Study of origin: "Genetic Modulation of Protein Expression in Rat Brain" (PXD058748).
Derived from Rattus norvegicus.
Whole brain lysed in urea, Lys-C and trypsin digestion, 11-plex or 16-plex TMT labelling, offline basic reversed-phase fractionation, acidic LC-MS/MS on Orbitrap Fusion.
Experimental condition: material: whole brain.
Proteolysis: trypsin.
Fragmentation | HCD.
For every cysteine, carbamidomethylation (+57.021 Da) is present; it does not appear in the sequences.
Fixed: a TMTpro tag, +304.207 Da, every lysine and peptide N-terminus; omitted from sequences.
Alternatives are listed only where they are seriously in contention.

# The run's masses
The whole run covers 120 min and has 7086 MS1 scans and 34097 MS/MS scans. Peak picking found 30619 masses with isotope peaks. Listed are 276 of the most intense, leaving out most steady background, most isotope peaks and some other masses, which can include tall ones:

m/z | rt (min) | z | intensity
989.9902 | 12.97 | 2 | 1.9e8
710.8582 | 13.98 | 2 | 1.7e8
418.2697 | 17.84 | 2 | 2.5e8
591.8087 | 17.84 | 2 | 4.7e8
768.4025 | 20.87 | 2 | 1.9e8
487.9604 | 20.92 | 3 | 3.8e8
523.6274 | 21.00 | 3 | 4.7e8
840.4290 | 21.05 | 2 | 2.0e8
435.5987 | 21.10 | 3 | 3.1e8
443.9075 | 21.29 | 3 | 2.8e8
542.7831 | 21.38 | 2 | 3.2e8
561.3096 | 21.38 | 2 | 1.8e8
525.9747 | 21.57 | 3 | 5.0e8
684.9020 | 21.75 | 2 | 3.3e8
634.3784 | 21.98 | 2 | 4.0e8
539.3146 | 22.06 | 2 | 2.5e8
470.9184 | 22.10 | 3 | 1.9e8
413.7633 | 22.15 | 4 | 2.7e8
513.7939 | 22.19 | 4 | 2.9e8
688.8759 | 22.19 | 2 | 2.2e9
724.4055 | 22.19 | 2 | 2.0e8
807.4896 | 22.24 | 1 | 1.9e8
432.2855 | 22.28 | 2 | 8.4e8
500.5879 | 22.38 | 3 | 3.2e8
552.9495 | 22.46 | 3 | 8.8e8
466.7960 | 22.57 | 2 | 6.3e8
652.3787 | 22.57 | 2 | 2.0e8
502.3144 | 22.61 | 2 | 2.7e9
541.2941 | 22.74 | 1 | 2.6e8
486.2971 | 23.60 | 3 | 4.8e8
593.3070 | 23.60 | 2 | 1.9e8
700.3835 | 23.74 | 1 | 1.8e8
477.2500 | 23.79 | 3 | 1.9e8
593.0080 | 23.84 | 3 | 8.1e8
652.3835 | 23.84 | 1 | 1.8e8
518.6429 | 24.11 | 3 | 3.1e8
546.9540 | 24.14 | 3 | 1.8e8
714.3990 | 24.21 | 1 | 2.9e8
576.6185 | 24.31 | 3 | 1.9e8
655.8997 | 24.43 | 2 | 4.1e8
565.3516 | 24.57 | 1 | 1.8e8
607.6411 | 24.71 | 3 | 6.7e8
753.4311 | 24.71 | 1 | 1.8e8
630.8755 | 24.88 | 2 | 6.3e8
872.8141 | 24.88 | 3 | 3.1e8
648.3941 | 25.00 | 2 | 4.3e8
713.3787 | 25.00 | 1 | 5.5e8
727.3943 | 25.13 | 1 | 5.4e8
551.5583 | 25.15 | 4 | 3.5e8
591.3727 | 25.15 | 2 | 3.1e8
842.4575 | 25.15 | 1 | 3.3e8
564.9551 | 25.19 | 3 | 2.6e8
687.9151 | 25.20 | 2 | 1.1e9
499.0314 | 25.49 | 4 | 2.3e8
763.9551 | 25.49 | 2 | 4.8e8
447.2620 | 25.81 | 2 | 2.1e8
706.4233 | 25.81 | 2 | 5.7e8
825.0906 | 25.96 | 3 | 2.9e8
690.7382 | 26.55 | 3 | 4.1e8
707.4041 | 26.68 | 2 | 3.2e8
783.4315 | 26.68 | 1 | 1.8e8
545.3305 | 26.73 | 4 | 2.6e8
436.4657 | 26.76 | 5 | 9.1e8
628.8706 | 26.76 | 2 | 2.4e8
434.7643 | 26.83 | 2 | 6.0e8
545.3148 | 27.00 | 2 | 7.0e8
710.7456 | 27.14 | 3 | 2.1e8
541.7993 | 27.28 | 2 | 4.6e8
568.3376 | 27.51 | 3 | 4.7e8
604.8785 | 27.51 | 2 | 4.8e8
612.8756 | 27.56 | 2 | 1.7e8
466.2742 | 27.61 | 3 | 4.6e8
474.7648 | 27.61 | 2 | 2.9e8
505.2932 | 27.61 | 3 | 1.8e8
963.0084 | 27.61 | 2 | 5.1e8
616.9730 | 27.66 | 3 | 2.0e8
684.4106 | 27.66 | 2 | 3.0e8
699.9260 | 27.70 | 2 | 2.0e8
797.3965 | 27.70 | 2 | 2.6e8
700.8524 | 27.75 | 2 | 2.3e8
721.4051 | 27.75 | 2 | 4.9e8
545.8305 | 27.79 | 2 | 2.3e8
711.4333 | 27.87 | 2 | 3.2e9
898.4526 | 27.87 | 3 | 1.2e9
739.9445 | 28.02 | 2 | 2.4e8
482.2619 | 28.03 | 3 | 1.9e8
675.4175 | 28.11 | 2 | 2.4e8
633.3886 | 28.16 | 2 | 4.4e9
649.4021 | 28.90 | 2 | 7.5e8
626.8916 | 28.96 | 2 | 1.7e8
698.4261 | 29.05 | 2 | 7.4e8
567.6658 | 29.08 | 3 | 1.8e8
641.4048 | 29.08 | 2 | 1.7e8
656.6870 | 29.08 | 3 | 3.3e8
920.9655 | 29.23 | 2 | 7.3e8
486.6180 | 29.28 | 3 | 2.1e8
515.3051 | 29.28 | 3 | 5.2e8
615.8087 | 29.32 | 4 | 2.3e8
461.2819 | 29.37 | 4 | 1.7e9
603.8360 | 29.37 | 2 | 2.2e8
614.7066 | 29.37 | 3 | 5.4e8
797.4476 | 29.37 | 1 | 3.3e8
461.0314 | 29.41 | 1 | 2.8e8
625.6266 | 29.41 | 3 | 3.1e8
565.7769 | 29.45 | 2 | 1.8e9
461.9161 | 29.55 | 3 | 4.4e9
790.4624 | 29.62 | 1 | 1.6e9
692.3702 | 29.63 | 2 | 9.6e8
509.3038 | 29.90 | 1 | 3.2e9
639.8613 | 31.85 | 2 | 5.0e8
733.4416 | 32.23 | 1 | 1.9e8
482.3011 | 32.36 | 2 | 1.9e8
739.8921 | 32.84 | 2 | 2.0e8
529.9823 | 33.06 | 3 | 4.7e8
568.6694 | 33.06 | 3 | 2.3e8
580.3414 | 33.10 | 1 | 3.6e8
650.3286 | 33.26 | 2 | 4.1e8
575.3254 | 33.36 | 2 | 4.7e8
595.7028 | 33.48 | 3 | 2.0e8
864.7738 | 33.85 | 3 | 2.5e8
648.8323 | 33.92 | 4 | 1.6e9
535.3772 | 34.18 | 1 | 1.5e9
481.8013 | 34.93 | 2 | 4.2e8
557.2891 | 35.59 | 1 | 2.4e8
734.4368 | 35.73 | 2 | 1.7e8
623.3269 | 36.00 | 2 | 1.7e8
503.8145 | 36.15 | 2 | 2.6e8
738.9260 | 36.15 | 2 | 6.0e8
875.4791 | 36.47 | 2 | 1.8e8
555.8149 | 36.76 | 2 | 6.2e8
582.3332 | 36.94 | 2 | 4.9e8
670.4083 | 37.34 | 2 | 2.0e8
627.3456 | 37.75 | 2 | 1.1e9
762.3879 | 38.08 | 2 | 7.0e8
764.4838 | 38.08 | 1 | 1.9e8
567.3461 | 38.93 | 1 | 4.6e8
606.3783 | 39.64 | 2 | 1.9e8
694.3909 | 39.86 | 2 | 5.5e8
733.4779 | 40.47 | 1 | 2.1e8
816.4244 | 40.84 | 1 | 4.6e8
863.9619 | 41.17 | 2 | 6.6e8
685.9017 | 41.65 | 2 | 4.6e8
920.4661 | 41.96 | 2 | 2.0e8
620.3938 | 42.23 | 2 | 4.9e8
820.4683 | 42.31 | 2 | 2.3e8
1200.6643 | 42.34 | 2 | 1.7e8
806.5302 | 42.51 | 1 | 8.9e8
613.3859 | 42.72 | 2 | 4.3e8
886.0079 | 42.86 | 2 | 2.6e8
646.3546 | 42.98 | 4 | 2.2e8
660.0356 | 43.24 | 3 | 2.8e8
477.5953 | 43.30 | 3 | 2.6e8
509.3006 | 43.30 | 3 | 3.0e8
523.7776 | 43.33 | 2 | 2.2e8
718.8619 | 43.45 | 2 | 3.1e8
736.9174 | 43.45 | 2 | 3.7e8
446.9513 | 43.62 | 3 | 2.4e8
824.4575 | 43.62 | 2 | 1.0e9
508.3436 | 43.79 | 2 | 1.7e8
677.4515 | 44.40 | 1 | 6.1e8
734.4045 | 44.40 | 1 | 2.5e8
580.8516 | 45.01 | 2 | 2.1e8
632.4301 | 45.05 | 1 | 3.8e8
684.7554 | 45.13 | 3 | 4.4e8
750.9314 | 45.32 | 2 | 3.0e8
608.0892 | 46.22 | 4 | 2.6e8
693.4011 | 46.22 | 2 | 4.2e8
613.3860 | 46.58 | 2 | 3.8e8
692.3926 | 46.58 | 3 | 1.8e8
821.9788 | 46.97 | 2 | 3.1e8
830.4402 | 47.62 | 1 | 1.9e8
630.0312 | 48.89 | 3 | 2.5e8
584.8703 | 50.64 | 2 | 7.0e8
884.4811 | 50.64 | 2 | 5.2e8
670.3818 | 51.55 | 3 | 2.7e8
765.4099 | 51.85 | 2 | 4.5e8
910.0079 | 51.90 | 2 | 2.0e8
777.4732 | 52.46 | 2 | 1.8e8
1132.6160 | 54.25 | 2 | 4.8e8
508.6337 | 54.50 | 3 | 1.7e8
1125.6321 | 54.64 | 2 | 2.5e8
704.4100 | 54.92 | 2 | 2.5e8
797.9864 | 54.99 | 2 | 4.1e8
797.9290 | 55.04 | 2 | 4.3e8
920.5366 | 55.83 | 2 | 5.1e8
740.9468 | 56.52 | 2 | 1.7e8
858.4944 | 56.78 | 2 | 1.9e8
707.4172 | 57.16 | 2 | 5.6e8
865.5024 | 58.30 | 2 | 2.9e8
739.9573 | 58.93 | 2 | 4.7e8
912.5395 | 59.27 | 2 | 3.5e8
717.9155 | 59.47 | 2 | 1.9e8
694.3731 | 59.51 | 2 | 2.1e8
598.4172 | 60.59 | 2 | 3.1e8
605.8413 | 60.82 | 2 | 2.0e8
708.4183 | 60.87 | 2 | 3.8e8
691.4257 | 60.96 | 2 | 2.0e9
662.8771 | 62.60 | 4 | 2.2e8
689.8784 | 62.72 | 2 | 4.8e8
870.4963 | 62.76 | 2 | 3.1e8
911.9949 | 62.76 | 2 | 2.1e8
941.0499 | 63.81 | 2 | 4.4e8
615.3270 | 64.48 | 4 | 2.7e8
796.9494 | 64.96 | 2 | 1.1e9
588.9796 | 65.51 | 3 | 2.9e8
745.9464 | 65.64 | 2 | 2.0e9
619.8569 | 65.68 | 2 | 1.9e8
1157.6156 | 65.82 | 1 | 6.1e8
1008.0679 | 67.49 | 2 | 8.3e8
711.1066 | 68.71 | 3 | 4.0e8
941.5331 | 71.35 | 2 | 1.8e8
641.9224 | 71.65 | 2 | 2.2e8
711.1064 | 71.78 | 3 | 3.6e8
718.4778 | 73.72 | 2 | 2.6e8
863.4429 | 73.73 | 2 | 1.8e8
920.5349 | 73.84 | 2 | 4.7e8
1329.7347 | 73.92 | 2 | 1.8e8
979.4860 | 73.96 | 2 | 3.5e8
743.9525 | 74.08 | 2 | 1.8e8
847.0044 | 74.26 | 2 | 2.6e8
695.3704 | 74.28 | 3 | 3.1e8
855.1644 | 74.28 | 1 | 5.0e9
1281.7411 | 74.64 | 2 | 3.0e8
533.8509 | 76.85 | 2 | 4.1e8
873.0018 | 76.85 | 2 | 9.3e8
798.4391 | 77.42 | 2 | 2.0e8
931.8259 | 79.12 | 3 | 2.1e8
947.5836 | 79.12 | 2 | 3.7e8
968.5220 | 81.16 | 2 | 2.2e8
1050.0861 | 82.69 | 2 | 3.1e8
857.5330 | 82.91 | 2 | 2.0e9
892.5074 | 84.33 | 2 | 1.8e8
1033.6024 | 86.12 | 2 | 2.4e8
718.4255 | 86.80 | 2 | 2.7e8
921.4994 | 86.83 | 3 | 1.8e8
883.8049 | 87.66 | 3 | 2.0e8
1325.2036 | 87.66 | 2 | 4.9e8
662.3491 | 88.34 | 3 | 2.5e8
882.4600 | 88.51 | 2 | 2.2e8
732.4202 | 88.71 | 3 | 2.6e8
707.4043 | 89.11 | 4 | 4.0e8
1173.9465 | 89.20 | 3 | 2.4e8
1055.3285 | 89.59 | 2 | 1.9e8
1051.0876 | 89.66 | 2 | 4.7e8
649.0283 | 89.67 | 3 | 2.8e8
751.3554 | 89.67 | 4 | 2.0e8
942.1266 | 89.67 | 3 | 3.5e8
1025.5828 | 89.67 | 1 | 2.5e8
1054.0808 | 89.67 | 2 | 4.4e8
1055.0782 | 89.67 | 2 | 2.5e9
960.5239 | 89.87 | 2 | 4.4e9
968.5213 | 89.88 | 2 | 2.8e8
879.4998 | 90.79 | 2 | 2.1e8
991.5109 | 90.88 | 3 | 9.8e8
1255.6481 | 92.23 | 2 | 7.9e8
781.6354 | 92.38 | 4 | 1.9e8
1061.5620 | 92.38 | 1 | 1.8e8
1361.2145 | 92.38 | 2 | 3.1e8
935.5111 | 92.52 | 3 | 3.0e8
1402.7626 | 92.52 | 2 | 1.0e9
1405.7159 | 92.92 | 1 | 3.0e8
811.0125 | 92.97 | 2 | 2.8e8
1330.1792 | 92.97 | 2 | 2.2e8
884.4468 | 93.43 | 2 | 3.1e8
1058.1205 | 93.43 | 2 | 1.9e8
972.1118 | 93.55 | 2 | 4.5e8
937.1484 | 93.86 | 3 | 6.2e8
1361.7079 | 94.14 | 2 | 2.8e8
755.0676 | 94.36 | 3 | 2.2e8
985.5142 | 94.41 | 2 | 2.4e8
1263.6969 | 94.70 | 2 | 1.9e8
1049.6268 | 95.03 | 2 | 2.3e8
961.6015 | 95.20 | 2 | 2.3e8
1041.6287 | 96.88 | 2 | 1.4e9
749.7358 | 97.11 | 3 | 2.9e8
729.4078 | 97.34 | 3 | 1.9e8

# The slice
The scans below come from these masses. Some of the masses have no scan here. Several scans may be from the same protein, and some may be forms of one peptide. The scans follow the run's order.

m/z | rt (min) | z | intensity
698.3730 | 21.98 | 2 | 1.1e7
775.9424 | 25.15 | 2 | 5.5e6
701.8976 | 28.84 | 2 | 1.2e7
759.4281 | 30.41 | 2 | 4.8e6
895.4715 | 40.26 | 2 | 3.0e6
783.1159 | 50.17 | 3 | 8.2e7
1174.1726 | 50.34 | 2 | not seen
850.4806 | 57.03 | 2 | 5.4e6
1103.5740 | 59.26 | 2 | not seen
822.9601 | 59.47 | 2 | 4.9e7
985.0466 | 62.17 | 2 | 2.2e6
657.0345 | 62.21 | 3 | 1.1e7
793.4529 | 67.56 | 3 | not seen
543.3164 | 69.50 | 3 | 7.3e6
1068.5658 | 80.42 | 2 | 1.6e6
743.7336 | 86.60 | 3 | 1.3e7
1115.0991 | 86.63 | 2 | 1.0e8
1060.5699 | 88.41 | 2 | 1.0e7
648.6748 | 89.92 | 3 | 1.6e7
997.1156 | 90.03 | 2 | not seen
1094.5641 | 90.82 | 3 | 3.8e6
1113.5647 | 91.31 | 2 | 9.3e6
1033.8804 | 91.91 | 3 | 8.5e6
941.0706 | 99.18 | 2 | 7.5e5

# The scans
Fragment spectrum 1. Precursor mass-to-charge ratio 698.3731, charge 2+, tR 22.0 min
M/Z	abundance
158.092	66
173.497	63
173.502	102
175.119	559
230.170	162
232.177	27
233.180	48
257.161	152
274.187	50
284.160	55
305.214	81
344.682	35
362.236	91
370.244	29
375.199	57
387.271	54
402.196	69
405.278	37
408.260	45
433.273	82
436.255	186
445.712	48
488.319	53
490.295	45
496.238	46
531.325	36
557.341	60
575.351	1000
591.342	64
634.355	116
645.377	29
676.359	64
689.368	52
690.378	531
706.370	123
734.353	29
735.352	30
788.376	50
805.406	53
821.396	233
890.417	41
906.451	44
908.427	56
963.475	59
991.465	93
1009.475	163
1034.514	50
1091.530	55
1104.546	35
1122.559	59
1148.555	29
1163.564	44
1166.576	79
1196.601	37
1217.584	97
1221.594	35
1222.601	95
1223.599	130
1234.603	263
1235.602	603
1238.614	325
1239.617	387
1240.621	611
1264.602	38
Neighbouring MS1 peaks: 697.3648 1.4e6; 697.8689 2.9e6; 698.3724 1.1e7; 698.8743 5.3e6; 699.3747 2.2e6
Possible peptides:
  GAGTDDSTLVR 0.99
From: Annexin (Anxa7, F7F6D1)
What each peak is: 575.35 -> y5, 175.12 -> y1, 690.38 -> y6, 821.40 -> b6, 1009.48 -> b8, 257.16 -> y2-NH3, 706.37 -> b5, 991.47 -> b8-H2O, 362.24 -> b1, 433.27 -> b2, 305.21 -> tag ion, 158.09 -> y1-NH3, 591.34 -> b4, 557.34 -> y5-H2O, 963.48 -> y9, 1122.56 -> b9, 908.43 -> b7, 387.27 -> y3, 805.41 -> y7, 488.32 -> y4, 689.37 -> parent-H2O++, 274.19 -> y2, 1034.51 -> y10, 788.38 -> y7-NH3, 490.30 -> b3, 906.45 -> y8, 890.42 -> b7-H2O, 405.28 -> a2, 1104.55 -> b9-H2O, 370.24 -> y3-NH3

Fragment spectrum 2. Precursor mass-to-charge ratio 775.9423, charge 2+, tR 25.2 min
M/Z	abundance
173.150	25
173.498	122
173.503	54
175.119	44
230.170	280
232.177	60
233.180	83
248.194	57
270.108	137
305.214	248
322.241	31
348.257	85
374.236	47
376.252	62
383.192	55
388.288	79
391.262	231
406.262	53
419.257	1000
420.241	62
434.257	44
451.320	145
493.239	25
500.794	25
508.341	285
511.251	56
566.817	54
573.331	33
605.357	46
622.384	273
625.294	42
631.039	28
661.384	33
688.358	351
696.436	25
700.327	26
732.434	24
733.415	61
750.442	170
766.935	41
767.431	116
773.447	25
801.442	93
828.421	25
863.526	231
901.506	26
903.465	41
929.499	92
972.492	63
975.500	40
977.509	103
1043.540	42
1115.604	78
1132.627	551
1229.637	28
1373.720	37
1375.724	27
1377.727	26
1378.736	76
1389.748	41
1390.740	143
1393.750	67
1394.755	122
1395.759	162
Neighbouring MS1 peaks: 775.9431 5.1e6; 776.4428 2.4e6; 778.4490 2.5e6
Possible peptides:
  NPGDLQNGK 0.99
From: C4b-binding protein alpha chain (C4bpa, Q63514)
What each peak is: 419.26 -> b1, 1132.63 -> y8, 688.36 -> b4, 508.34 -> y2, 622.38 -> y3, 305.21 -> tag ion, 863.53 -> y5, 391.26 -> a1, 750.44 -> y4, 451.32 -> y1, 270.11 -> internal PGD, 767.43 -> parent-NH3++, 801.44 -> b5, 929.50 -> b6, 1115.60 -> y8-NH3, 733.42 -> y4-NH3, 511.25 -> internal PGDLQ, 383.19 -> internal PGDL, 566.82 -> y8++, 605.36 -> y3-NH3, 625.29 -> internal PGDLQN, 1043.54 -> b7, 766.94 -> parent-H2O++, 573.33 -> b3, 901.51 -> a6, 773.45 -> a5, 732.43 -> y4-H2O

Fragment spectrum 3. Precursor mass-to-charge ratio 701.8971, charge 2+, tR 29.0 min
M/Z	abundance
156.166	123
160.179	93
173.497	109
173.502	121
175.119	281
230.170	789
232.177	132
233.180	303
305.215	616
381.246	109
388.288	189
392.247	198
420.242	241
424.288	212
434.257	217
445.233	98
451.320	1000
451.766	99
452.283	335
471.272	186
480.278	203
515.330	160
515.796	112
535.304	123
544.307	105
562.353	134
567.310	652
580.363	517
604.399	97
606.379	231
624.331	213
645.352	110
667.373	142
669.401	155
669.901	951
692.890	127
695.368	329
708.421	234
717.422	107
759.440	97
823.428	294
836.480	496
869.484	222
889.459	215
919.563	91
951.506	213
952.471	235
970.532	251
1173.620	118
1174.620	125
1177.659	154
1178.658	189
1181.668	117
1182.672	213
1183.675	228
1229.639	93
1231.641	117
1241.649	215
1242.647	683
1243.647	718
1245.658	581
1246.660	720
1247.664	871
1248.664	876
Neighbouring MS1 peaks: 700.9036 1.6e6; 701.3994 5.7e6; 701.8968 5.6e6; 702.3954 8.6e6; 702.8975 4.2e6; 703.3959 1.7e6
Possible peptides:
  FDGAQEK 0.99
From: Protein unc-13 homolog A (Unc13a, Q62768)
What each peak is: 451.32 -> y1, 567.31 -> b2, 305.22 -> tag ion, 580.36 -> y2, 836.48 -> y5, 452.28 -> b1, 695.37 -> b4, 823.43 -> b5, 952.47 -> b6, 708.42 -> y3, 624.33 -> b3, 951.51 -> y6, 424.29 -> a1, 667.37 -> a4, 562.35 -> y2-H2O, 692.89 -> parent-H2O++

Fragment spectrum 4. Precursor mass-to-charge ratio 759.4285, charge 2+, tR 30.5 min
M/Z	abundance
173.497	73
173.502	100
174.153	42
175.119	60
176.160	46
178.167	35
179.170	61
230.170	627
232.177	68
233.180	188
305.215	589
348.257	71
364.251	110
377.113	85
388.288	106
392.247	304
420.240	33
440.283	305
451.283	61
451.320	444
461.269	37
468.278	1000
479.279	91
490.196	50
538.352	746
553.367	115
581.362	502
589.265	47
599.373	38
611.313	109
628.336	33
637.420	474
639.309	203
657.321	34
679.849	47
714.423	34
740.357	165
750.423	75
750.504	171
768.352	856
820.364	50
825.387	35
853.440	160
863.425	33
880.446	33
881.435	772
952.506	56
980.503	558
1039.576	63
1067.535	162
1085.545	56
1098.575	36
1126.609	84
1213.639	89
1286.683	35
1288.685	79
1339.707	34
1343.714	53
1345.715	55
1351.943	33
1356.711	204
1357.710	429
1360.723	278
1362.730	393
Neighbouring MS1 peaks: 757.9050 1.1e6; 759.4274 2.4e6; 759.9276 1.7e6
Possible peptides:
  SSCEIVSK 0.99
From: E3 ubiquitin-protein ligase HACE1 (Hace1, D3ZBM7)
What each peak is: 768.35 -> b4, 881.44 -> b5, 538.35 -> y2, 305.22 -> tag ion, 980.50 -> b6, 637.42 -> y3, 451.32 -> y1, 392.25 -> b1, 639.31 -> b3, 750.50 -> y4, 740.36 -> a4, 1067.54 -> b7, 853.44 -> a5, 364.25 -> a1, 611.31 -> a3, 479.28 -> b2, 377.11 -> internal SCE, 1126.61 -> y7, 750.42 -> parent-H2O++, 1039.58 -> y6, 451.28 -> a2, 952.51 -> a6, 490.20 -> internal SCEI, 461.27 -> b2-H2O, 863.43 -> b5-H2O

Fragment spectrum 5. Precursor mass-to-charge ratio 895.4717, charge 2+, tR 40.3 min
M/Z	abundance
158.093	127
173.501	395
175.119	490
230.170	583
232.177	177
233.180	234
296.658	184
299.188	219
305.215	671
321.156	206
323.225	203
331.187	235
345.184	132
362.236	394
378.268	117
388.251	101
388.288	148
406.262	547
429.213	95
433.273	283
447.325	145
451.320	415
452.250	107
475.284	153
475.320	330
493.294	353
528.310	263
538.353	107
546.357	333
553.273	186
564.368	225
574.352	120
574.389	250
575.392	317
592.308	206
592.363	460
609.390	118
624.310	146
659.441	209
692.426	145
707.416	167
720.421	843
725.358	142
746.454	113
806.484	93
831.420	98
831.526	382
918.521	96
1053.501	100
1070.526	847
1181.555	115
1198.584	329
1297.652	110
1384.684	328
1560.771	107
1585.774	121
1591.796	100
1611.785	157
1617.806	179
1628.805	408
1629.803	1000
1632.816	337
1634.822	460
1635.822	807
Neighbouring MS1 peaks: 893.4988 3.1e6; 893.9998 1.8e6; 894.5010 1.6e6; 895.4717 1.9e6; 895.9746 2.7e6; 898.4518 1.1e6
Possible peptides:
  TSVQPTFTASQYR 0.99
From: E3 ubiquitin-protein ligase UBR4 (Ubr4, Q2TL32)
What each peak is: 1070.53 -> y9, 720.42 -> b4, 305.22 -> tag ion, 406.26 -> b1, 175.12 -> y1, 592.36 -> b3, 493.29 -> b2, 1198.58 -> y10, 1384.68 -> y12, 564.37 -> a3, 321.16 -> y2-NH3, 553.27 -> y4, 475.28 -> b2-H2O, 624.31 -> y5, 692.43 -> a4, 725.36 -> y6, 158.09 -> y1-NH3, 574.35 -> b3-H2O, 378.27 -> a1, 1181.56 -> y10-NH3, 1297.65 -> y11, 1053.50 -> y9-NH3, 918.52 -> b6

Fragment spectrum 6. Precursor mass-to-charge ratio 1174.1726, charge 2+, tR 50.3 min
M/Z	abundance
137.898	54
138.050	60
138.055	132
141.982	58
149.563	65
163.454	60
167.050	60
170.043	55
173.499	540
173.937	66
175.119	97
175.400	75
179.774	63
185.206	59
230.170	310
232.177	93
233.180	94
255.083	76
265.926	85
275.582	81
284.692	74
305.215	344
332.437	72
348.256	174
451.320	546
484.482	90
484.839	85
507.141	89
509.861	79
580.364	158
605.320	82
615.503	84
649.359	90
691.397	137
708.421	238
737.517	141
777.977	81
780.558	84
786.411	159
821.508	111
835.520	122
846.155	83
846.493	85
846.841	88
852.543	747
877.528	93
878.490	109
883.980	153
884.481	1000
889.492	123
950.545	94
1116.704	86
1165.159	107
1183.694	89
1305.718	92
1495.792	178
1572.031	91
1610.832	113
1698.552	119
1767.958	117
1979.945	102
Possible peptides:
  KDPYAVDEIQEK 0.99
From: Versican core protein (Vcan, D4A8Y6)
What each peak is: 884.48 -> b10++, 852.54 -> b2, 451.32 -> y1, 305.22 -> tag ion, 708.42 -> y3, 1495.79 -> y10, 580.36 -> y2, 737.52 -> b1, 691.40 -> y3-NH3, 835.52 -> b2-NH3, 1767.96 -> b10, 1610.83 -> y11, 821.51 -> y4, 1165.16 -> parent-H2O++, 950.55 -> y5, 1183.69 -> b5

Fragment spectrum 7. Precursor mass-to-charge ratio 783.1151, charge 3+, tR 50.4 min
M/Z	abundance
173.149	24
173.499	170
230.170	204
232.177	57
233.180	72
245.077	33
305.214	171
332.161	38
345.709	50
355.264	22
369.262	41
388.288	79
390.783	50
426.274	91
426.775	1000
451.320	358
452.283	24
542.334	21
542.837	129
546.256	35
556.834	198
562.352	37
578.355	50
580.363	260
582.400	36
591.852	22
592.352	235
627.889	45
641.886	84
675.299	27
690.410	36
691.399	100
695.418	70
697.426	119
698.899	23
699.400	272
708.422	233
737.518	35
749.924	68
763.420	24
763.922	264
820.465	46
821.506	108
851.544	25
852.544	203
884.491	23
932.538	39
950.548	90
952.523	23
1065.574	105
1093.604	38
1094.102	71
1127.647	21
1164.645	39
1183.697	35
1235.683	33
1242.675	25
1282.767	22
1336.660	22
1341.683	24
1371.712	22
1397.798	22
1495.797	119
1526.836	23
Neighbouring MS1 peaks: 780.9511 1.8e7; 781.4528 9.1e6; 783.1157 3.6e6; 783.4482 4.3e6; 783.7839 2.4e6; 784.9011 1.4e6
The same neutral mass as scan 6, in a different charge state and at about the same time. The peaks in common include that scan's b5, b10++, y1, y2, y3, y4, y5 and y10.
Possible peptides:
  KDPYAVDEIQEK 0.99
From: Versican core protein (Vcan, D4A8Y6)
What each peak is: 426.78 -> b2++, 451.32 -> y1, 699.40 -> b7++, 763.92 -> b8++, 580.36 -> y2, 592.35 -> b5++, 708.42 -> y3, 852.54 -> b2, 556.83 -> b4++, 305.21 -> tag ion, 1495.80 -> y10, 821.51 -> y4, 1065.57 -> y6, 691.40 -> y3-NH3, 950.55 -> y5, 641.89 -> b6++, 345.71 -> y3-H2O++, 820.47 -> b9++, 369.26 -> b1++, 932.54 -> y5-H2O, 1164.65 -> y7, 332.16 -> internal PYA, 562.35 -> y2-H2O, 690.41 -> y3-H2O, 546.26 -> internal PYAVD, 737.52 -> b1, 1183.70 -> b5, 245.08 -> internal DE, 1235.68 -> y8, 675.30 -> internal PYAVDE, 1526.84 -> b8, 884.49 -> b10++, 1397.80 -> b7, 1282.77 -> b6

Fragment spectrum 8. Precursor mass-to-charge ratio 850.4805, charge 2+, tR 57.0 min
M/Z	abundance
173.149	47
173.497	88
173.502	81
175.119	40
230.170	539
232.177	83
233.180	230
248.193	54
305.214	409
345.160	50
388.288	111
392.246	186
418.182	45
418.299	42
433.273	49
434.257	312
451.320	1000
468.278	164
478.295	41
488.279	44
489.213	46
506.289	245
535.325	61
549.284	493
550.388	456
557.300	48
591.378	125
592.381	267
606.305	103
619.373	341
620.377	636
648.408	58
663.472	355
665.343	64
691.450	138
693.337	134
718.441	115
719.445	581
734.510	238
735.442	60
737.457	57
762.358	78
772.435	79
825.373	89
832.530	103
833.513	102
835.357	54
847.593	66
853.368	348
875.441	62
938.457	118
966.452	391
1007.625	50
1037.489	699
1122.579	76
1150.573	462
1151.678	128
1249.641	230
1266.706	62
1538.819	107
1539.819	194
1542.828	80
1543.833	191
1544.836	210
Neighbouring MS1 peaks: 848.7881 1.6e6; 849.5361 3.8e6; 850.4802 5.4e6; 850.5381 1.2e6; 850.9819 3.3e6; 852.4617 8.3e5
Possible peptides:
  EDGSCLALVK 0.99
From: E3 ubiquitin-protein ligase UBR4 (Ubr4, Q2TL32)
What each peak is: 451.32 -> y1, 1037.49 -> b7, 549.28 -> b2, 1150.57 -> b8, 550.39 -> y2, 305.21 -> tag ion, 966.45 -> b6, 663.47 -> y3, 853.37 -> b5, 434.26 -> b1, 734.51 -> y4, 1249.64 -> b9, 693.34 -> b4, 1151.68 -> y8, 938.46 -> a6, 606.31 -> b3, 825.37 -> a5, 1122.58 -> a8, 847.59 -> y5, 665.34 -> a4, 1266.71 -> y9, 835.36 -> b5-H2O, 345.16 -> internal CLA, 1007.63 -> y6

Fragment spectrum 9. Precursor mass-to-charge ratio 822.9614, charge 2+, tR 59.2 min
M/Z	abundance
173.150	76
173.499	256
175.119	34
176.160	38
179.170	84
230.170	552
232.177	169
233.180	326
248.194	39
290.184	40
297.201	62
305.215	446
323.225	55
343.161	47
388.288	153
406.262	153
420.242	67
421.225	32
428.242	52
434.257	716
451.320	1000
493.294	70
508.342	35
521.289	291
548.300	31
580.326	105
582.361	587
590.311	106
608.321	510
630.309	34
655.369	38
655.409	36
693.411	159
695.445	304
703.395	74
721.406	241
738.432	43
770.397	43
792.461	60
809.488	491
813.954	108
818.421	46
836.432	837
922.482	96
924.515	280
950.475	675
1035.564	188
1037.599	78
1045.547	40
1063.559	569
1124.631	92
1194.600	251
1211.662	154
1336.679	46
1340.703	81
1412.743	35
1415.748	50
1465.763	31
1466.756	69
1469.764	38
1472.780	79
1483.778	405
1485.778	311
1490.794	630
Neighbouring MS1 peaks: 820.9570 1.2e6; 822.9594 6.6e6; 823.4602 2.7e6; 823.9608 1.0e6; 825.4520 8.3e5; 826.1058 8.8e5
Possible peptides:
  ESSIDNLMK 0.99
From: Protein S100-A5 (S100a5, P63083)
What each peak is: 451.32 -> y1, 836.43 -> b5, 434.26 -> b1, 950.48 -> b6, 582.36 -> y2, 1063.56 -> b7, 608.32 -> b3, 809.49 -> y4, 305.22 -> tag ion, 695.45 -> y3, 521.29 -> b2, 924.52 -> y5, 1194.60 -> b8, 721.41 -> b4, 1035.56 -> a7, 693.41 -> a4, 1211.66 -> y8, 406.26 -> a1, 813.95 -> parent-H2O++, 590.31 -> b3-H2O, 580.33 -> a3, 922.48 -> a6, 1124.63 -> y7, 1037.60 -> y6, 703.40 -> b4-H2O, 493.29 -> a2, 792.46 -> y4-NH3, 343.16 -> internal IDN, 818.42 -> b5-H2O, 1045.55 -> b7-H2O

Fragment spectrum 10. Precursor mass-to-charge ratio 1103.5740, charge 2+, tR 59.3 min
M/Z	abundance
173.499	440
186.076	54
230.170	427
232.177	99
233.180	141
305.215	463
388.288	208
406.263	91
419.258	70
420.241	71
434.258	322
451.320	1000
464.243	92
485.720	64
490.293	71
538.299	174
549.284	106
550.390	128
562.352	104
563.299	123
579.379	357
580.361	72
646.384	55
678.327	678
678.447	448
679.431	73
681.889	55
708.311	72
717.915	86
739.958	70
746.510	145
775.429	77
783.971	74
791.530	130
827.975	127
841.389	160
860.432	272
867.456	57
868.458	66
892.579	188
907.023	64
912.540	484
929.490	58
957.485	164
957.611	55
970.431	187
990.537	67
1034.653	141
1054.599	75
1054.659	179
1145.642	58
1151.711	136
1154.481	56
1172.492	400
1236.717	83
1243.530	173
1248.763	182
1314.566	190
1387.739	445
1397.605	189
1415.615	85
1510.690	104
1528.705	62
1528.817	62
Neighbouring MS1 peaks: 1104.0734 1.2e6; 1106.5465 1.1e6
Possible peptides:
  EEDYESDAATIVQK 0.99
From: E3 ubiquitin-protein ligase UBR4 (Ubr4, Q2TL32)
What each peak is: 451.32 -> y1, 678.33 -> b3, 305.22 -> tag ion, 678.45 -> y3, 1172.49 -> b7, 579.38 -> y2, 434.26 -> b1, 1314.57 -> b9, 1397.61 -> b10-H2O, 892.58 -> y5, 970.43 -> b5, 1243.53 -> b8, 841.39 -> b4, 1034.65 -> y7, 791.53 -> y4, 563.30 -> b2, 562.35 -> y2-NH3, 1510.69 -> b11-H2O, 406.26 -> a1, 1415.62 -> b10, 1236.72 -> y9, 1528.82 -> y11, 1528.71 -> b11, 1154.48 -> b7-H2O

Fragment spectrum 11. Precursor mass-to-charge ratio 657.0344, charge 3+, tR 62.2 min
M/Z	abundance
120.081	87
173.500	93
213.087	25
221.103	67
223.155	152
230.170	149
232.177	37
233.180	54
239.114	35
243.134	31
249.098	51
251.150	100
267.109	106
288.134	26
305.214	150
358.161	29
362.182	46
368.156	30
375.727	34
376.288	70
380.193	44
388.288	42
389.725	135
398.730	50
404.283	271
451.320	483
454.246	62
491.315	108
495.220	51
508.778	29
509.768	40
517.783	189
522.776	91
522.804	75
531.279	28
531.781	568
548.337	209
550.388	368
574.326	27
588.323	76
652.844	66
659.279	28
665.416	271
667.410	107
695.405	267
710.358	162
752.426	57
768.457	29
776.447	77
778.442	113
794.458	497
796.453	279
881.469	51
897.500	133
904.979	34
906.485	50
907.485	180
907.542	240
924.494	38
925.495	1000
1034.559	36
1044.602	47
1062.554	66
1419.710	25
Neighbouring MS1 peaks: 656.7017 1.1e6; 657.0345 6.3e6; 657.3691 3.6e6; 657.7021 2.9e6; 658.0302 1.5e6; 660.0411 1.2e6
Possible peptides:
  VSGFTEHIEDVK 0.99
From: Beta-chimaerin (Chn2, Q03070)
What each peak is: 925.50 -> b6, 531.78 -> b7++, 794.46 -> y4, 451.32 -> y1, 550.39 -> y2, 796.45 -> b5, 404.28 -> b1, 665.42 -> y3, 695.41 -> b4, 907.54 -> y5, 548.34 -> b3, 907.49 -> b6-H2O, 710.36 -> b10++, 223.16 -> internal HI-CO, 305.21 -> tag ion, 897.50 -> a6, 778.44 -> b5-H2O, 491.32 -> b2, 667.41 -> a4, 267.11 -> internal EH, 251.15 -> internal HI, 522.78 -> b7-H2O++, 120.08 -> immonium F, 776.45 -> y4-H2O, 588.32 -> b8++, 522.80 -> y6++, 376.29 -> a1, 652.84 -> b9++, 1062.55 -> b7, 249.10 -> internal EH-H2O, 495.22 -> internal HIED, 1044.60 -> y6, 362.18 -> internal EHI-H2O, 380.19 -> internal EHI, 1034.56 -> a7, 239.11 -> internal EH-CO, 243.13 -> internal IE, 368.16 -> internal TEH, 768.46 -> a5, 358.16 -> internal IED, 1419.71 -> b10

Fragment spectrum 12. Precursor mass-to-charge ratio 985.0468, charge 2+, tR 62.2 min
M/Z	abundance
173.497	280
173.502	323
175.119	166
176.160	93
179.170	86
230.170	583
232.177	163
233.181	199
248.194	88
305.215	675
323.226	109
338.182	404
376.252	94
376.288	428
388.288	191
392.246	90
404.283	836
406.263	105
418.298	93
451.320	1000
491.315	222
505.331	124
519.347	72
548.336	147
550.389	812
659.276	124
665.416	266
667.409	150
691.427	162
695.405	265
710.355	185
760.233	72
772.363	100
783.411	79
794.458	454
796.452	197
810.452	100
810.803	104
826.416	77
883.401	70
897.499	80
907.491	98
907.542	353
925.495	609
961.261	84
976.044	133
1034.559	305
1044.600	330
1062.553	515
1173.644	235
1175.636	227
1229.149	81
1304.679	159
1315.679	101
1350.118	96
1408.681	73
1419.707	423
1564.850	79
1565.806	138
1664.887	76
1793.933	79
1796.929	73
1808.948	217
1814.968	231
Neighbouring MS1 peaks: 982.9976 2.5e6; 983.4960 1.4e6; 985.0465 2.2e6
The same neutral mass as scan 11, in a different charge state and at about the same time. The peaks in common include that scan's b10, b10++, y1, y2, y3, y4, y5 and y6.
Possible peptides:
  VSGFTEHIEDVK 0.99
From: Beta-chimaerin (Chn2, Q03070)
What each peak is: 451.32 -> y1, 404.28 -> b1, 550.39 -> y2, 305.22 -> tag ion, 925.50 -> b6, 1062.55 -> b7, 794.46 -> y4, 376.29 -> a1, 1419.71 -> b10, 907.54 -> y5, 1044.60 -> y6, 1034.56 -> a7, 665.42 -> y3, 695.41 -> b4, 1173.64 -> y7, 1175.64 -> b8, 491.32 -> b2, 796.45 -> b5, 710.36 -> b10++, 1304.68 -> b9, 667.41 -> a4, 548.34 -> b3, 1565.81 -> y11, 976.04 -> parent-H2O++, 907.49 -> b6-H2O, 897.50 -> a6, 783.41 -> y11++

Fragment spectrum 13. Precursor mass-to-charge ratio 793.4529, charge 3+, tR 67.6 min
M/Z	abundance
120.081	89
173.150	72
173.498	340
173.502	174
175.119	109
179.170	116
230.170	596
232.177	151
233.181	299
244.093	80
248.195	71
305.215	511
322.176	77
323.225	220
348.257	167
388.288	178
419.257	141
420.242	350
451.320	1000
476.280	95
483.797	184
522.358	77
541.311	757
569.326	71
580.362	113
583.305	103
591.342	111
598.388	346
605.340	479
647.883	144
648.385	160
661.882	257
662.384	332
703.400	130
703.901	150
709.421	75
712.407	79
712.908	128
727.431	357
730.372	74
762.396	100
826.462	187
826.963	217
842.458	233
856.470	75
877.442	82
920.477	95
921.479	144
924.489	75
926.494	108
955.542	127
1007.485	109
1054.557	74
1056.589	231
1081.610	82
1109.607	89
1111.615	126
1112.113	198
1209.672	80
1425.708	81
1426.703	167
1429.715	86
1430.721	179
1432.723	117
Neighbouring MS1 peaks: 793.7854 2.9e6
Possible peptides:
  NKDDQITLDEFK 0.99
From: Visinin-like protein 1 (Vsnl1, P62762)
What each peak is: 451.32 -> y1, 541.31 -> b4++, 305.22 -> tag ion, 605.34 -> b5++, 727.43 -> y3, 598.39 -> y2, 662.38 -> b6++ iso1, 661.88 -> b6++, 842.46 -> y4, 1056.59 -> y6, 826.96 -> b9++ iso1, 826.46 -> b9++, 483.80 -> b3++, 703.90 -> b7-H2O++ iso1, 419.26 -> b1, 703.40 -> b7-H2O++, 712.91 -> b7++ iso1, 955.54 -> y5, 120.08 -> immonium F, 1081.61 -> b4, 1209.67 -> b5, 244.09 -> internal DQ, 712.41 -> b7++, 709.42 -> y3-H2O

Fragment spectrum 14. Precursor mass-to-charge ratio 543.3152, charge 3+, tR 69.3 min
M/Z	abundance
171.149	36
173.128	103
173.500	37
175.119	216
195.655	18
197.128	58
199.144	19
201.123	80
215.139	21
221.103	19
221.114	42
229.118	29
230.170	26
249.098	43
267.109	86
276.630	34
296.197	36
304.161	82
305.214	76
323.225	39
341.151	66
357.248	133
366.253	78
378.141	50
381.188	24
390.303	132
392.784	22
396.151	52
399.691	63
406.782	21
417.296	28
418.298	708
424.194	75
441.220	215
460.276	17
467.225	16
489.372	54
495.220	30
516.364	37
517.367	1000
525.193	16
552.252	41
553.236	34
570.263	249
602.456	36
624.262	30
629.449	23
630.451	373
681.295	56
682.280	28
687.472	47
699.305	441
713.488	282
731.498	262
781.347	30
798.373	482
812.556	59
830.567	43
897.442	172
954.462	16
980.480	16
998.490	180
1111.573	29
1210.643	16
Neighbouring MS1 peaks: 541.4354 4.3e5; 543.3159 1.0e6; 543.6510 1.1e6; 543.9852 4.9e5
Possible peptides:
  IVITVVEEHER 0.99
From: Plectin (Plec, P30427)
What each peak is: 517.37 -> b2, 418.30 -> b1, 798.37 -> y6, 699.31 -> y5, 630.45 -> b3, 713.49 -> b4-H2O, 731.50 -> b4, 570.26 -> y4, 175.12 -> y1, 441.22 -> y3, 998.49 -> y8, 897.44 -> y7, 390.30 -> a1, 173.13 -> internal TV-CO, 267.11 -> internal EH, 304.16 -> y2, 201.12 -> internal TV, 305.21 -> tag ion, 424.19 -> y3-NH3, 341.15 -> y5-H2O++, 399.69 -> y6++, 812.56 -> b5-H2O, 197.13 -> internal IT-H2O, 681.30 -> y5-H2O, 489.37 -> a2, 396.15 -> internal EEH, 378.14 -> internal EEH-H2O, 830.57 -> b5, 249.10 -> internal EH-H2O, 221.11 -> y3++, 552.25 -> y4-H2O, 171.15 -> internal VV-CO, 602.46 -> a3, 553.24 -> y4-NH3, 276.63 -> y4-H2O++, 495.22 -> internal VEEH, 781.35 -> y6-NH3, 229.12 -> internal VE, 1111.57 -> y9, 682.28 -> y5-NH3, 215.14 -> internal IT, 199.14 -> internal VV, 525.19 -> internal EEHE, 1210.64 -> y10, 980.48 -> y8-H2O

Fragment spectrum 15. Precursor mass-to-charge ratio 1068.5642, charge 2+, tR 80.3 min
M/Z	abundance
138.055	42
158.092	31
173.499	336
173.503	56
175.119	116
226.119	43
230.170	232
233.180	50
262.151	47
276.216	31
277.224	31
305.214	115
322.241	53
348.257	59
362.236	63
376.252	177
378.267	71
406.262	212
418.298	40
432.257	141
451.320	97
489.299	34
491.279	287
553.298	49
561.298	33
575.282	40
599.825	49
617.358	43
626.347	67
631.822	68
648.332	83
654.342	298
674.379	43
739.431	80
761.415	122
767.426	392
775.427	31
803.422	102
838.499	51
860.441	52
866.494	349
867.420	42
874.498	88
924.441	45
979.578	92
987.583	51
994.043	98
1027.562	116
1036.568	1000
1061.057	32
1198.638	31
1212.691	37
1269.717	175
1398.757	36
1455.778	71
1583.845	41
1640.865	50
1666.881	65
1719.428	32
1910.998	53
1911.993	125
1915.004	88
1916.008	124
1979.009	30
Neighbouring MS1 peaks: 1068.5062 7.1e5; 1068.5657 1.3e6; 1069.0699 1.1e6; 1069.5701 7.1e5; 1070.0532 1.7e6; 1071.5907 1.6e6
Possible peptides:
  TM[+15.9949]QGEGPQLLLSEAVSR 0.99
From: Large proline-rich protein BAG6 (Bag6, Q6MG49)
What each peak is: 1036.57 -> parent-CH4SO++, 406.26 -> b1, 1269.72 -> y12, 432.26 -> y4, 761.42 -> y7, 175.12 -> y1, 305.21 -> tag ion, 803.42 -> b5-CH4SO, 874.50 -> y8, 648.33 -> y6, 1455.78 -> y14, 378.27 -> a1, 1666.88 -> y16-CH4SO, 860.44 -> b6-CH4SO, 987.58 -> y9, 553.30 -> b2, 262.15 -> y2, 924.44 -> b6, 674.38 -> b4-CH4SO, 617.36 -> b3-CH4SO, 867.42 -> b5, 1583.85 -> y15, 1212.69 -> y11, 1398.76 -> y13, 489.30 -> b2-CH4SO, 561.30 -> y5, 1198.64 -> b9-CH4SO, 158.09 -> y1-NH3

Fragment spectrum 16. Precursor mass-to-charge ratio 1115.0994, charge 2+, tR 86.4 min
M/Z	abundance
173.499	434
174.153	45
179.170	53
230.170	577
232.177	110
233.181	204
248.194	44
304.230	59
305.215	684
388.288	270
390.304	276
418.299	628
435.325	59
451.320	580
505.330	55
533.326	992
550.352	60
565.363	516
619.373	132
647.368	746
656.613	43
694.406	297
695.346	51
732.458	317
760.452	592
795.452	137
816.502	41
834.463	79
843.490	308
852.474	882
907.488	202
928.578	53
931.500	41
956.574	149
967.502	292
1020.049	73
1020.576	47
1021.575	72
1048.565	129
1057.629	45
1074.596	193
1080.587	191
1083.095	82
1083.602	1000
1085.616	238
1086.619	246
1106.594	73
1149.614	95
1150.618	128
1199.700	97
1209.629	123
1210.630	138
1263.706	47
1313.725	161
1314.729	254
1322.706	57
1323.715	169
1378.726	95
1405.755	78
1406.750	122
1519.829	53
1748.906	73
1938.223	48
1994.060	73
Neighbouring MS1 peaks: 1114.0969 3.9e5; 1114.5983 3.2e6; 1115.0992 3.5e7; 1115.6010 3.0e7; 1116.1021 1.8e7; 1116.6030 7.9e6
Possible peptides:
  LDNLM[+15.9949]LELDGTENK 0.99
From: Gamma-enolase (Eno2, P07323)
What each peak is: 533.33 -> b2, 852.47 -> y5, 647.37 -> b3, 305.22 -> tag ion, 418.30 -> b1, 760.45 -> b4, 451.32 -> y1, 565.36 -> y2, 732.46 -> a4, 843.49 -> b5-CH4SO, 694.41 -> y3, 967.50 -> y6, 390.30 -> a1, 1314.73 -> b9-CH4SO iso1, 1086.62 -> b7-CH4SO iso1, 1085.62 -> b7-CH4SO, 907.49 -> b5, 1080.59 -> y7, 1313.73 -> b9-CH4SO, 956.57 -> b6-CH4SO, 1210.63 -> y8 iso1, 795.45 -> y4, 619.37 -> a3, 1150.62 -> b7 iso1, 1209.63 -> y8, 1406.75 -> y10-CH4SO iso1, 1149.61 -> b7, 1083.10 -> parent-CH4SO++, 834.46 -> y5-H2O, 1405.76 -> y10-CH4SO, 1106.59 -> parent-NH3++, 1322.71 -> y9, 505.33 -> a2, 1020.58 -> b6

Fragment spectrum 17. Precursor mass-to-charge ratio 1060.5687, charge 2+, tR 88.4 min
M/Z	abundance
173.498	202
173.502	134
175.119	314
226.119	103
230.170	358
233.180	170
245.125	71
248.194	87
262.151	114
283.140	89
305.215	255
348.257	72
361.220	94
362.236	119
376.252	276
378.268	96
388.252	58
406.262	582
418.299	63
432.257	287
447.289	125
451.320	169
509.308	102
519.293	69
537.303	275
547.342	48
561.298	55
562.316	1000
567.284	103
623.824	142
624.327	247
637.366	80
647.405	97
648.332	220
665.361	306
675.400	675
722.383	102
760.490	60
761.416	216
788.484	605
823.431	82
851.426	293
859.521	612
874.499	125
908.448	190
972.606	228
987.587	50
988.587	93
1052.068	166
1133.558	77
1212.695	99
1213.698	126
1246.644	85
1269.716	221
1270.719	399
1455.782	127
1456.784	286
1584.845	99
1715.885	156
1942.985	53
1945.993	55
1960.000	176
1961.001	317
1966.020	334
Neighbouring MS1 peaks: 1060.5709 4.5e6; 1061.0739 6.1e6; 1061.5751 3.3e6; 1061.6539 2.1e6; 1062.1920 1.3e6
Against scan 15, this peptide measures about 15.99 Da lighter. The peaks in common include that scan's y5, y6, y7, y8, y9, y11, y12 and y14. Shifted by that mass: scan 15's b2 to 537.30, b5 to 851.43, b6 to 908.45.
Possible peptides:
  TMQGEGPQLLLSEAVSR 0.99
From: Large proline-rich protein BAG6 (Bag6, Q6MG49)
What each peak is: 406.26 -> b1, 175.12 -> y1, 665.36 -> b3, 851.43 -> b5, 432.26 -> y4, 537.30 -> b2, 305.22 -> tag ion, 1269.72 -> y12, 648.33 -> y6, 761.42 -> y7, 908.45 -> b6, 1455.78 -> y14, 1213.70 -> y11 iso1, 874.50 -> y8, 262.15 -> y2, 509.31 -> a2, 722.38 -> b4, 1212.70 -> y11, 378.27 -> a1, 361.22 -> y3, 283.14 -> internal GPQ, 1246.64 -> b9, 823.43 -> a5, 637.37 -> a3, 1133.56 -> b8, 245.13 -> y2-NH3, 519.29 -> b2-H2O, 561.30 -> y5, 987.59 -> y9

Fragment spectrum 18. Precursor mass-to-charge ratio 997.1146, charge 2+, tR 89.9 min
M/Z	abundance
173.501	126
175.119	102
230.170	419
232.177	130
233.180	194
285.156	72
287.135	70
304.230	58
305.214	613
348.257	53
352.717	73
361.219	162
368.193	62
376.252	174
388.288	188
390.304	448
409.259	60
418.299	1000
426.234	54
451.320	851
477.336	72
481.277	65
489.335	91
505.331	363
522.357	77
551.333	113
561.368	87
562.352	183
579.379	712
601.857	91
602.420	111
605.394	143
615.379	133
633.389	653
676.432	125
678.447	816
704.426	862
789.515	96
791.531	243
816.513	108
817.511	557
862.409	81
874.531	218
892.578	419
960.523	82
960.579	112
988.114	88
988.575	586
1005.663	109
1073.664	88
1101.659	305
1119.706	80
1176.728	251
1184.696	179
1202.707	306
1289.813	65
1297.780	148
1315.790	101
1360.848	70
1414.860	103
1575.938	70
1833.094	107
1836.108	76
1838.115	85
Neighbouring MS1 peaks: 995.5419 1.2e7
Possible peptides:
  LSQALGNITIVQK 0.99
From: ATP-dependent (S)-NAD(P)H-hydrate dehydratase (Naxd, D4AAT7)
What each peak is: 418.30 -> b1, 704.43 -> b4, 451.32 -> y1, 678.45 -> y3, 579.38 -> y2, 633.39 -> b3, 305.21 -> tag ion, 988.58 -> b7, 817.51 -> b5, 390.30 -> a1, 892.58 -> y5, 505.33 -> b2, 1202.71 -> b9, 1101.66 -> b8, 1176.73 -> y8, 791.53 -> y4, 874.53 -> b6, 562.35 -> y2-NH3, 1184.70 -> b9-H2O, 1297.78 -> b10-H2O, 605.39 -> a3, 615.38 -> b3-H2O, 676.43 -> a4, 960.58 -> a7, 1005.66 -> y6, 1414.86 -> b11, 1315.79 -> b10, 789.52 -> a5, 988.11 -> parent-H2O++, 1073.66 -> a8, 561.37 -> y2-H2O, 1119.71 -> y7, 285.16 -> internal LGN, 477.34 -> a2, 1575.94 -> y12, 287.14 -> internal SQA, 1360.85 -> y10, 1289.81 -> y9

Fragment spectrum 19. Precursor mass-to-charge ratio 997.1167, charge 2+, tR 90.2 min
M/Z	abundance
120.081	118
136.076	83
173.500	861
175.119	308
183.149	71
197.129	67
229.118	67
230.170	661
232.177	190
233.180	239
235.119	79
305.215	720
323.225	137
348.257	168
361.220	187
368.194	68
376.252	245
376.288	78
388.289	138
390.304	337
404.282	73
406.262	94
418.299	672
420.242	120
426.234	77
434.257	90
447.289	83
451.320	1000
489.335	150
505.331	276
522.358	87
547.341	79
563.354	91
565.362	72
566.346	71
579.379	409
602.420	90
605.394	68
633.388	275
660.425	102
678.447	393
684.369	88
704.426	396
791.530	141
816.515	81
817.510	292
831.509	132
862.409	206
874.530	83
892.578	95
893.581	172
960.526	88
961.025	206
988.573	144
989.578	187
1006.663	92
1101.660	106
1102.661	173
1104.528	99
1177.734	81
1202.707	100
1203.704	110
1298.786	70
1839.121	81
Same precursor as scan 18 and at about the same time. Shared peaks include scan 18's b7, b8, b9, y1, y2, y3, y4 and y5.
Possible peptides:
  LSQALGNITIVQK 0.99
From: ATP-dependent (S)-NAD(P)H-hydrate dehydratase (Naxd, D4AAT7)
What each peak is: 451.32 -> y1, 305.22 -> tag ion, 418.30 -> b1, 579.38 -> y2, 704.43 -> b4, 678.45 -> y3, 390.30 -> a1, 817.51 -> b5, 505.33 -> b2, 633.39 -> b3, 988.57 -> b7, 791.53 -> y4, 1203.70 -> b9 iso1, 1101.66 -> b8, 1202.71 -> b9, 892.58 -> y5, 874.53 -> b6, 605.39 -> a3

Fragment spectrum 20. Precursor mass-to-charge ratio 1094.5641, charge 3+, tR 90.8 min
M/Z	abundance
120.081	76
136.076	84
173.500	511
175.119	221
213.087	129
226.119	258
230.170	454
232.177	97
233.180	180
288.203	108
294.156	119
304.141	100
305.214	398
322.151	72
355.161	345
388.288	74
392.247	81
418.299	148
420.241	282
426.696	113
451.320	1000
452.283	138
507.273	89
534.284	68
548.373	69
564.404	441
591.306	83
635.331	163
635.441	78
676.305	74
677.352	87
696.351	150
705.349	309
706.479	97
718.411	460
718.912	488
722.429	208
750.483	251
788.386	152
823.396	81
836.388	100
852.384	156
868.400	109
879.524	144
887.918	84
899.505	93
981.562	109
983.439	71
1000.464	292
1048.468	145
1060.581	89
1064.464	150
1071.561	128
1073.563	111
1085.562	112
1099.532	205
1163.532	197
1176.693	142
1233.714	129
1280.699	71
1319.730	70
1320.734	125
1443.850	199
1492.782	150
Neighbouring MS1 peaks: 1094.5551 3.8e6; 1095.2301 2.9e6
Possible peptides:
  DNGNM[+15.9949]PDVPSHPQEPLGPSLEWLK 0.50
  DNGNM[+15.9949]PDVPSHPQEPLGPSLEWIK 0.50
The sequence fits with Ile and with Leu.
From: NADH dehydrogenase [ubiquinone] 1 alpha subcomplex subunit 3 (Ndufa3, A0ABK0M3U7)
What each peak is for the first candidate: 451.32 -> y1, 564.40 -> y2, 305.21 -> tag ion, 355.16 -> internal PQE, 705.35 -> b4, 1000.46 -> b7-CH4SO, 420.24 -> b1, 750.48 -> y3, 722.43 -> y10++, 1099.53 -> b8-CH4SO, 1443.85 -> y10, 1163.53 -> b8, 852.38 -> b5, 788.39 -> b5-CH4SO, 1064.46 -> b7, 879.52 -> y4, 1176.69 -> y7, 1233.71 -> y8, 304.14 -> internal PSH-H2O, 899.51 -> y13++, 677.35 -> a4, 591.31 -> b3, 392.25 -> a1, 676.31 -> internal PSHPQE, 322.15 -> internal PSH, 534.28 -> b2

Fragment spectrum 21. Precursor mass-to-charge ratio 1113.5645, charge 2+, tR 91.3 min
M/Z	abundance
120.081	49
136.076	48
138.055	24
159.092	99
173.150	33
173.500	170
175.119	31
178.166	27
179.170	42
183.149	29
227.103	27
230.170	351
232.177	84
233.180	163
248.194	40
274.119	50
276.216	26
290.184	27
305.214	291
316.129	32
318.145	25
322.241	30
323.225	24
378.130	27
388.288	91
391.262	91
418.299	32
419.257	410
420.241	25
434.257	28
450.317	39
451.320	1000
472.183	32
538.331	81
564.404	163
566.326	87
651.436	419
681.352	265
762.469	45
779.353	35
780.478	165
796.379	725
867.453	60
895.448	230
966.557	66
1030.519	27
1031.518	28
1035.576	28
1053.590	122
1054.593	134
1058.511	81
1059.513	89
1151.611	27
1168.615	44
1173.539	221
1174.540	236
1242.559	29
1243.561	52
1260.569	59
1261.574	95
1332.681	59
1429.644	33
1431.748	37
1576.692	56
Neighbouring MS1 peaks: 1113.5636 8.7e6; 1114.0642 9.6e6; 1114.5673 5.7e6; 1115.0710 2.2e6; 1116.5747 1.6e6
Possible peptides:
  NFDDVYDSWESIK 0.99
From: Alpha-galactosidase (Gla, A0ABK0LNX9)
What each peak is: 451.32 -> y1, 796.38 -> b4, 651.44 -> y3, 419.26 -> b1, 305.21 -> tag ion, 681.35 -> b3, 1174.54 -> b7 iso1, 895.45 -> b5, 1173.54 -> b7, 780.48 -> y4, 564.40 -> y2, 1054.59 -> y6 iso1, 1053.59 -> y6, 159.09 -> immonium W, 391.26 -> a1, 1059.51 -> b6 iso1, 566.33 -> b2, 1058.51 -> b6, 538.33 -> a2, 966.56 -> y5, 867.45 -> a5, 1260.57 -> b8, 274.12 -> internal SW, 120.08 -> immonium F, 136.08 -> immonium Y, 762.47 -> y4-H2O, 1168.62 -> y7, 779.35 -> b4-NH3, 316.13 -> internal WE, 1242.56 -> b8-H2O, 1031.52 -> a6 iso1, 1035.58 -> y6-H2O, 378.13 -> internal FDD, 1030.52 -> a6

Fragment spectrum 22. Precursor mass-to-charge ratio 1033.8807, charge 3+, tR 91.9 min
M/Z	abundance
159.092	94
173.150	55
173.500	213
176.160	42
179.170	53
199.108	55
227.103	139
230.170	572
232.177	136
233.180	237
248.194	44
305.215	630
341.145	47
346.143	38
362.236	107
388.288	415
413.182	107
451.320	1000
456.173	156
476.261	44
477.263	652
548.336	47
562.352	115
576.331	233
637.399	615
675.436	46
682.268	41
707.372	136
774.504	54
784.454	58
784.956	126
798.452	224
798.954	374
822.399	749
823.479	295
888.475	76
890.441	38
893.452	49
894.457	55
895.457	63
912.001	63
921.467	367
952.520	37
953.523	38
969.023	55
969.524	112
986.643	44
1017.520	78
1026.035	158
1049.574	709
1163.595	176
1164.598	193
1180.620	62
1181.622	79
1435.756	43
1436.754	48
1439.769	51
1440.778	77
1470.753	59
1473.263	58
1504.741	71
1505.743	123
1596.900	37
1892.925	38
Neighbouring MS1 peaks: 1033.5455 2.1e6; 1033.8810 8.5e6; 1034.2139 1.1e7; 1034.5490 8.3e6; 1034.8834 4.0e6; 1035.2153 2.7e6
Possible peptides:
  GDVMDVIEKPENDPEWWK 0.99
From: Cytoplasmic protein (Nck1, A0A9K3Y859)
What each peak is: 451.32 -> y1, 822.40 -> b5, 1049.57 -> y5, 477.26 -> b2, 305.22 -> tag ion, 637.40 -> y2, 798.95 -> b9++ iso1, 921.47 -> b6, 823.48 -> y3, 576.33 -> b3, 798.45 -> b9++, 1164.60 -> y6, 1163.60 -> b8, 1026.04 -> b13++, 456.17 -> internal PEND, 227.10 -> internal PE, 707.37 -> b4, 1505.74 -> y9 iso1, 562.35 -> internal EK, 969.52 -> y10++ iso1, 362.24 -> b1, 413.18 -> internal PEW, 159.09 -> immonium W, 1017.52 -> b13-NH3++, 1504.74 -> y9, 199.11 -> internal PE-CO, 969.02 -> y10++, 774.50 -> internal VIEK, 548.34 -> a3, 341.15 -> internal PEN, 675.44 -> internal IEK, 682.27 -> internal PENDPE, 346.14 -> internal DVM, 953.52 -> y4 iso1, 952.52 -> y4

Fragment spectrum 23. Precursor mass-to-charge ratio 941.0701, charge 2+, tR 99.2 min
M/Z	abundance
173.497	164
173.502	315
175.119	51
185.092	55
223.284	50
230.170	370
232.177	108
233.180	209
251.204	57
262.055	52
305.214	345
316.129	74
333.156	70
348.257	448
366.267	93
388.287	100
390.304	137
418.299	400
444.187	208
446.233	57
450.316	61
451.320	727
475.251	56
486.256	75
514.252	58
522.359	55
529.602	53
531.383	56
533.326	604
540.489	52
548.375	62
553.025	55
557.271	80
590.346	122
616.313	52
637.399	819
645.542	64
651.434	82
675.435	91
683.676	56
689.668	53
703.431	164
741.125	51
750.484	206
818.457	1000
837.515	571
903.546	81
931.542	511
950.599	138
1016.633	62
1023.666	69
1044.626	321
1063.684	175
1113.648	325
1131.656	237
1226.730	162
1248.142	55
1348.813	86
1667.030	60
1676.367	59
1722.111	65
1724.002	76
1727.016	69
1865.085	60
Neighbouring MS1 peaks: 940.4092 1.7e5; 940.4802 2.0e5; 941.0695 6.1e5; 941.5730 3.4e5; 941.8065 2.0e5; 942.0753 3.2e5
Possible peptides:
  LDGLDLISIWK 0.99
From: Alkaline phosphatase, tissue-nonspecific isozyme (Alpl, P08289)
What each peak is: 818.46 -> b5, 637.40 -> y2, 451.32 -> y1, 533.33 -> b2, 837.52 -> y4, 931.54 -> b6, 418.30 -> b1, 305.21 -> tag ion, 1113.65 -> b8-H2O, 1044.63 -> b7, 1131.66 -> b8, 750.48 -> y3, 1063.68 -> y6, 703.43 -> b4, 1226.73 -> b9-H2O, 950.60 -> y5, 390.30 -> a1, 590.35 -> b3, 675.44 -> a4, 1348.81 -> y9, 903.55 -> a6, 1016.63 -> a7

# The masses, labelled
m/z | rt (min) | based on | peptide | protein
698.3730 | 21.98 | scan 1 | GAGTDDSTLVR | Anxa7
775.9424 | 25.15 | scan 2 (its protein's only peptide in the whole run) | NPGDLQNGK | C4bpa (rests on one peptide)
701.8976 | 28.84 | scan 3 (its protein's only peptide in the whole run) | FDGAQEK | Unc13a (rests on one peptide)
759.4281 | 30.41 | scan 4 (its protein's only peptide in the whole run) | SSCEIVSK | Hace1 (rests on one peptide)
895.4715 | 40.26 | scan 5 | TSVQPTFTASQYR | Ubr4
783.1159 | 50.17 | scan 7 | KDPYAVDEIQEK | Vcan
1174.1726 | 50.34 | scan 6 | KDPYAVDEIQEK | Vcan
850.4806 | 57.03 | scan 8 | EDGSCLALVK | Ubr4
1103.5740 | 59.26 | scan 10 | EEDYESDAATIVQK | Ubr4
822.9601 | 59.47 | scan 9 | ESSIDNLMK | S100a5
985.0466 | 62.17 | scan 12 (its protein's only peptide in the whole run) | VSGFTEHIEDVK | Chn2 (rests on one peptide)
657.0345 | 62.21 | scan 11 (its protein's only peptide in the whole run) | VSGFTEHIEDVK | Chn2 (rests on one peptide)
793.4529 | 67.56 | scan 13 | NKDDQITLDEFK | Vsnl1
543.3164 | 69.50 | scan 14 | IVITVVEEHER | Plec
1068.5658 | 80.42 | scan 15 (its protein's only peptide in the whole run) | TM[+15.9949]QGEGPQLLLSEAVSR | Bag6 (rests on one peptide)
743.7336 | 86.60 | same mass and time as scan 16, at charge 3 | LDNLM[+15.9949]LELDGTENK | Eno2
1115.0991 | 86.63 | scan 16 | LDNLM[+15.9949]LELDGTENK | Eno2
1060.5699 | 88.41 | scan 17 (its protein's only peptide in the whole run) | TMQGEGPQLLLSEAVSR | Bag6 (rests on one peptide)
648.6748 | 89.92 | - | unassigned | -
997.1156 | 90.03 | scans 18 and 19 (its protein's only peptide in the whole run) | LSQALGNITIVQK | Naxd (rests on one peptide)
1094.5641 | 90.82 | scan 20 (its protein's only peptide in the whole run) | DNGNM[+15.9949]PDVPSHPQEPLGPSLEWLK (I or L uncertain) | Ndufa3 (rests on one peptide)
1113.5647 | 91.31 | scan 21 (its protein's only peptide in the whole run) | NFDDVYDSWESIK | Gla (rests on one peptide)
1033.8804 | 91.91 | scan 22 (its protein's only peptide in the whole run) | GDVMDVIEKPENDPEWWK | Nck1 (rests on one peptide)
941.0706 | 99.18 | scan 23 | LDGLDLISIWK | Alpl

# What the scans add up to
- Scans 5, 8 and 10: 3 peptides of E3 ubiquitin-protein ligase UBR4 (Ubr4, Q2TL32). These scans cover residues 367-380, 1721-1730 and 3856-3868 of its 5194 residues.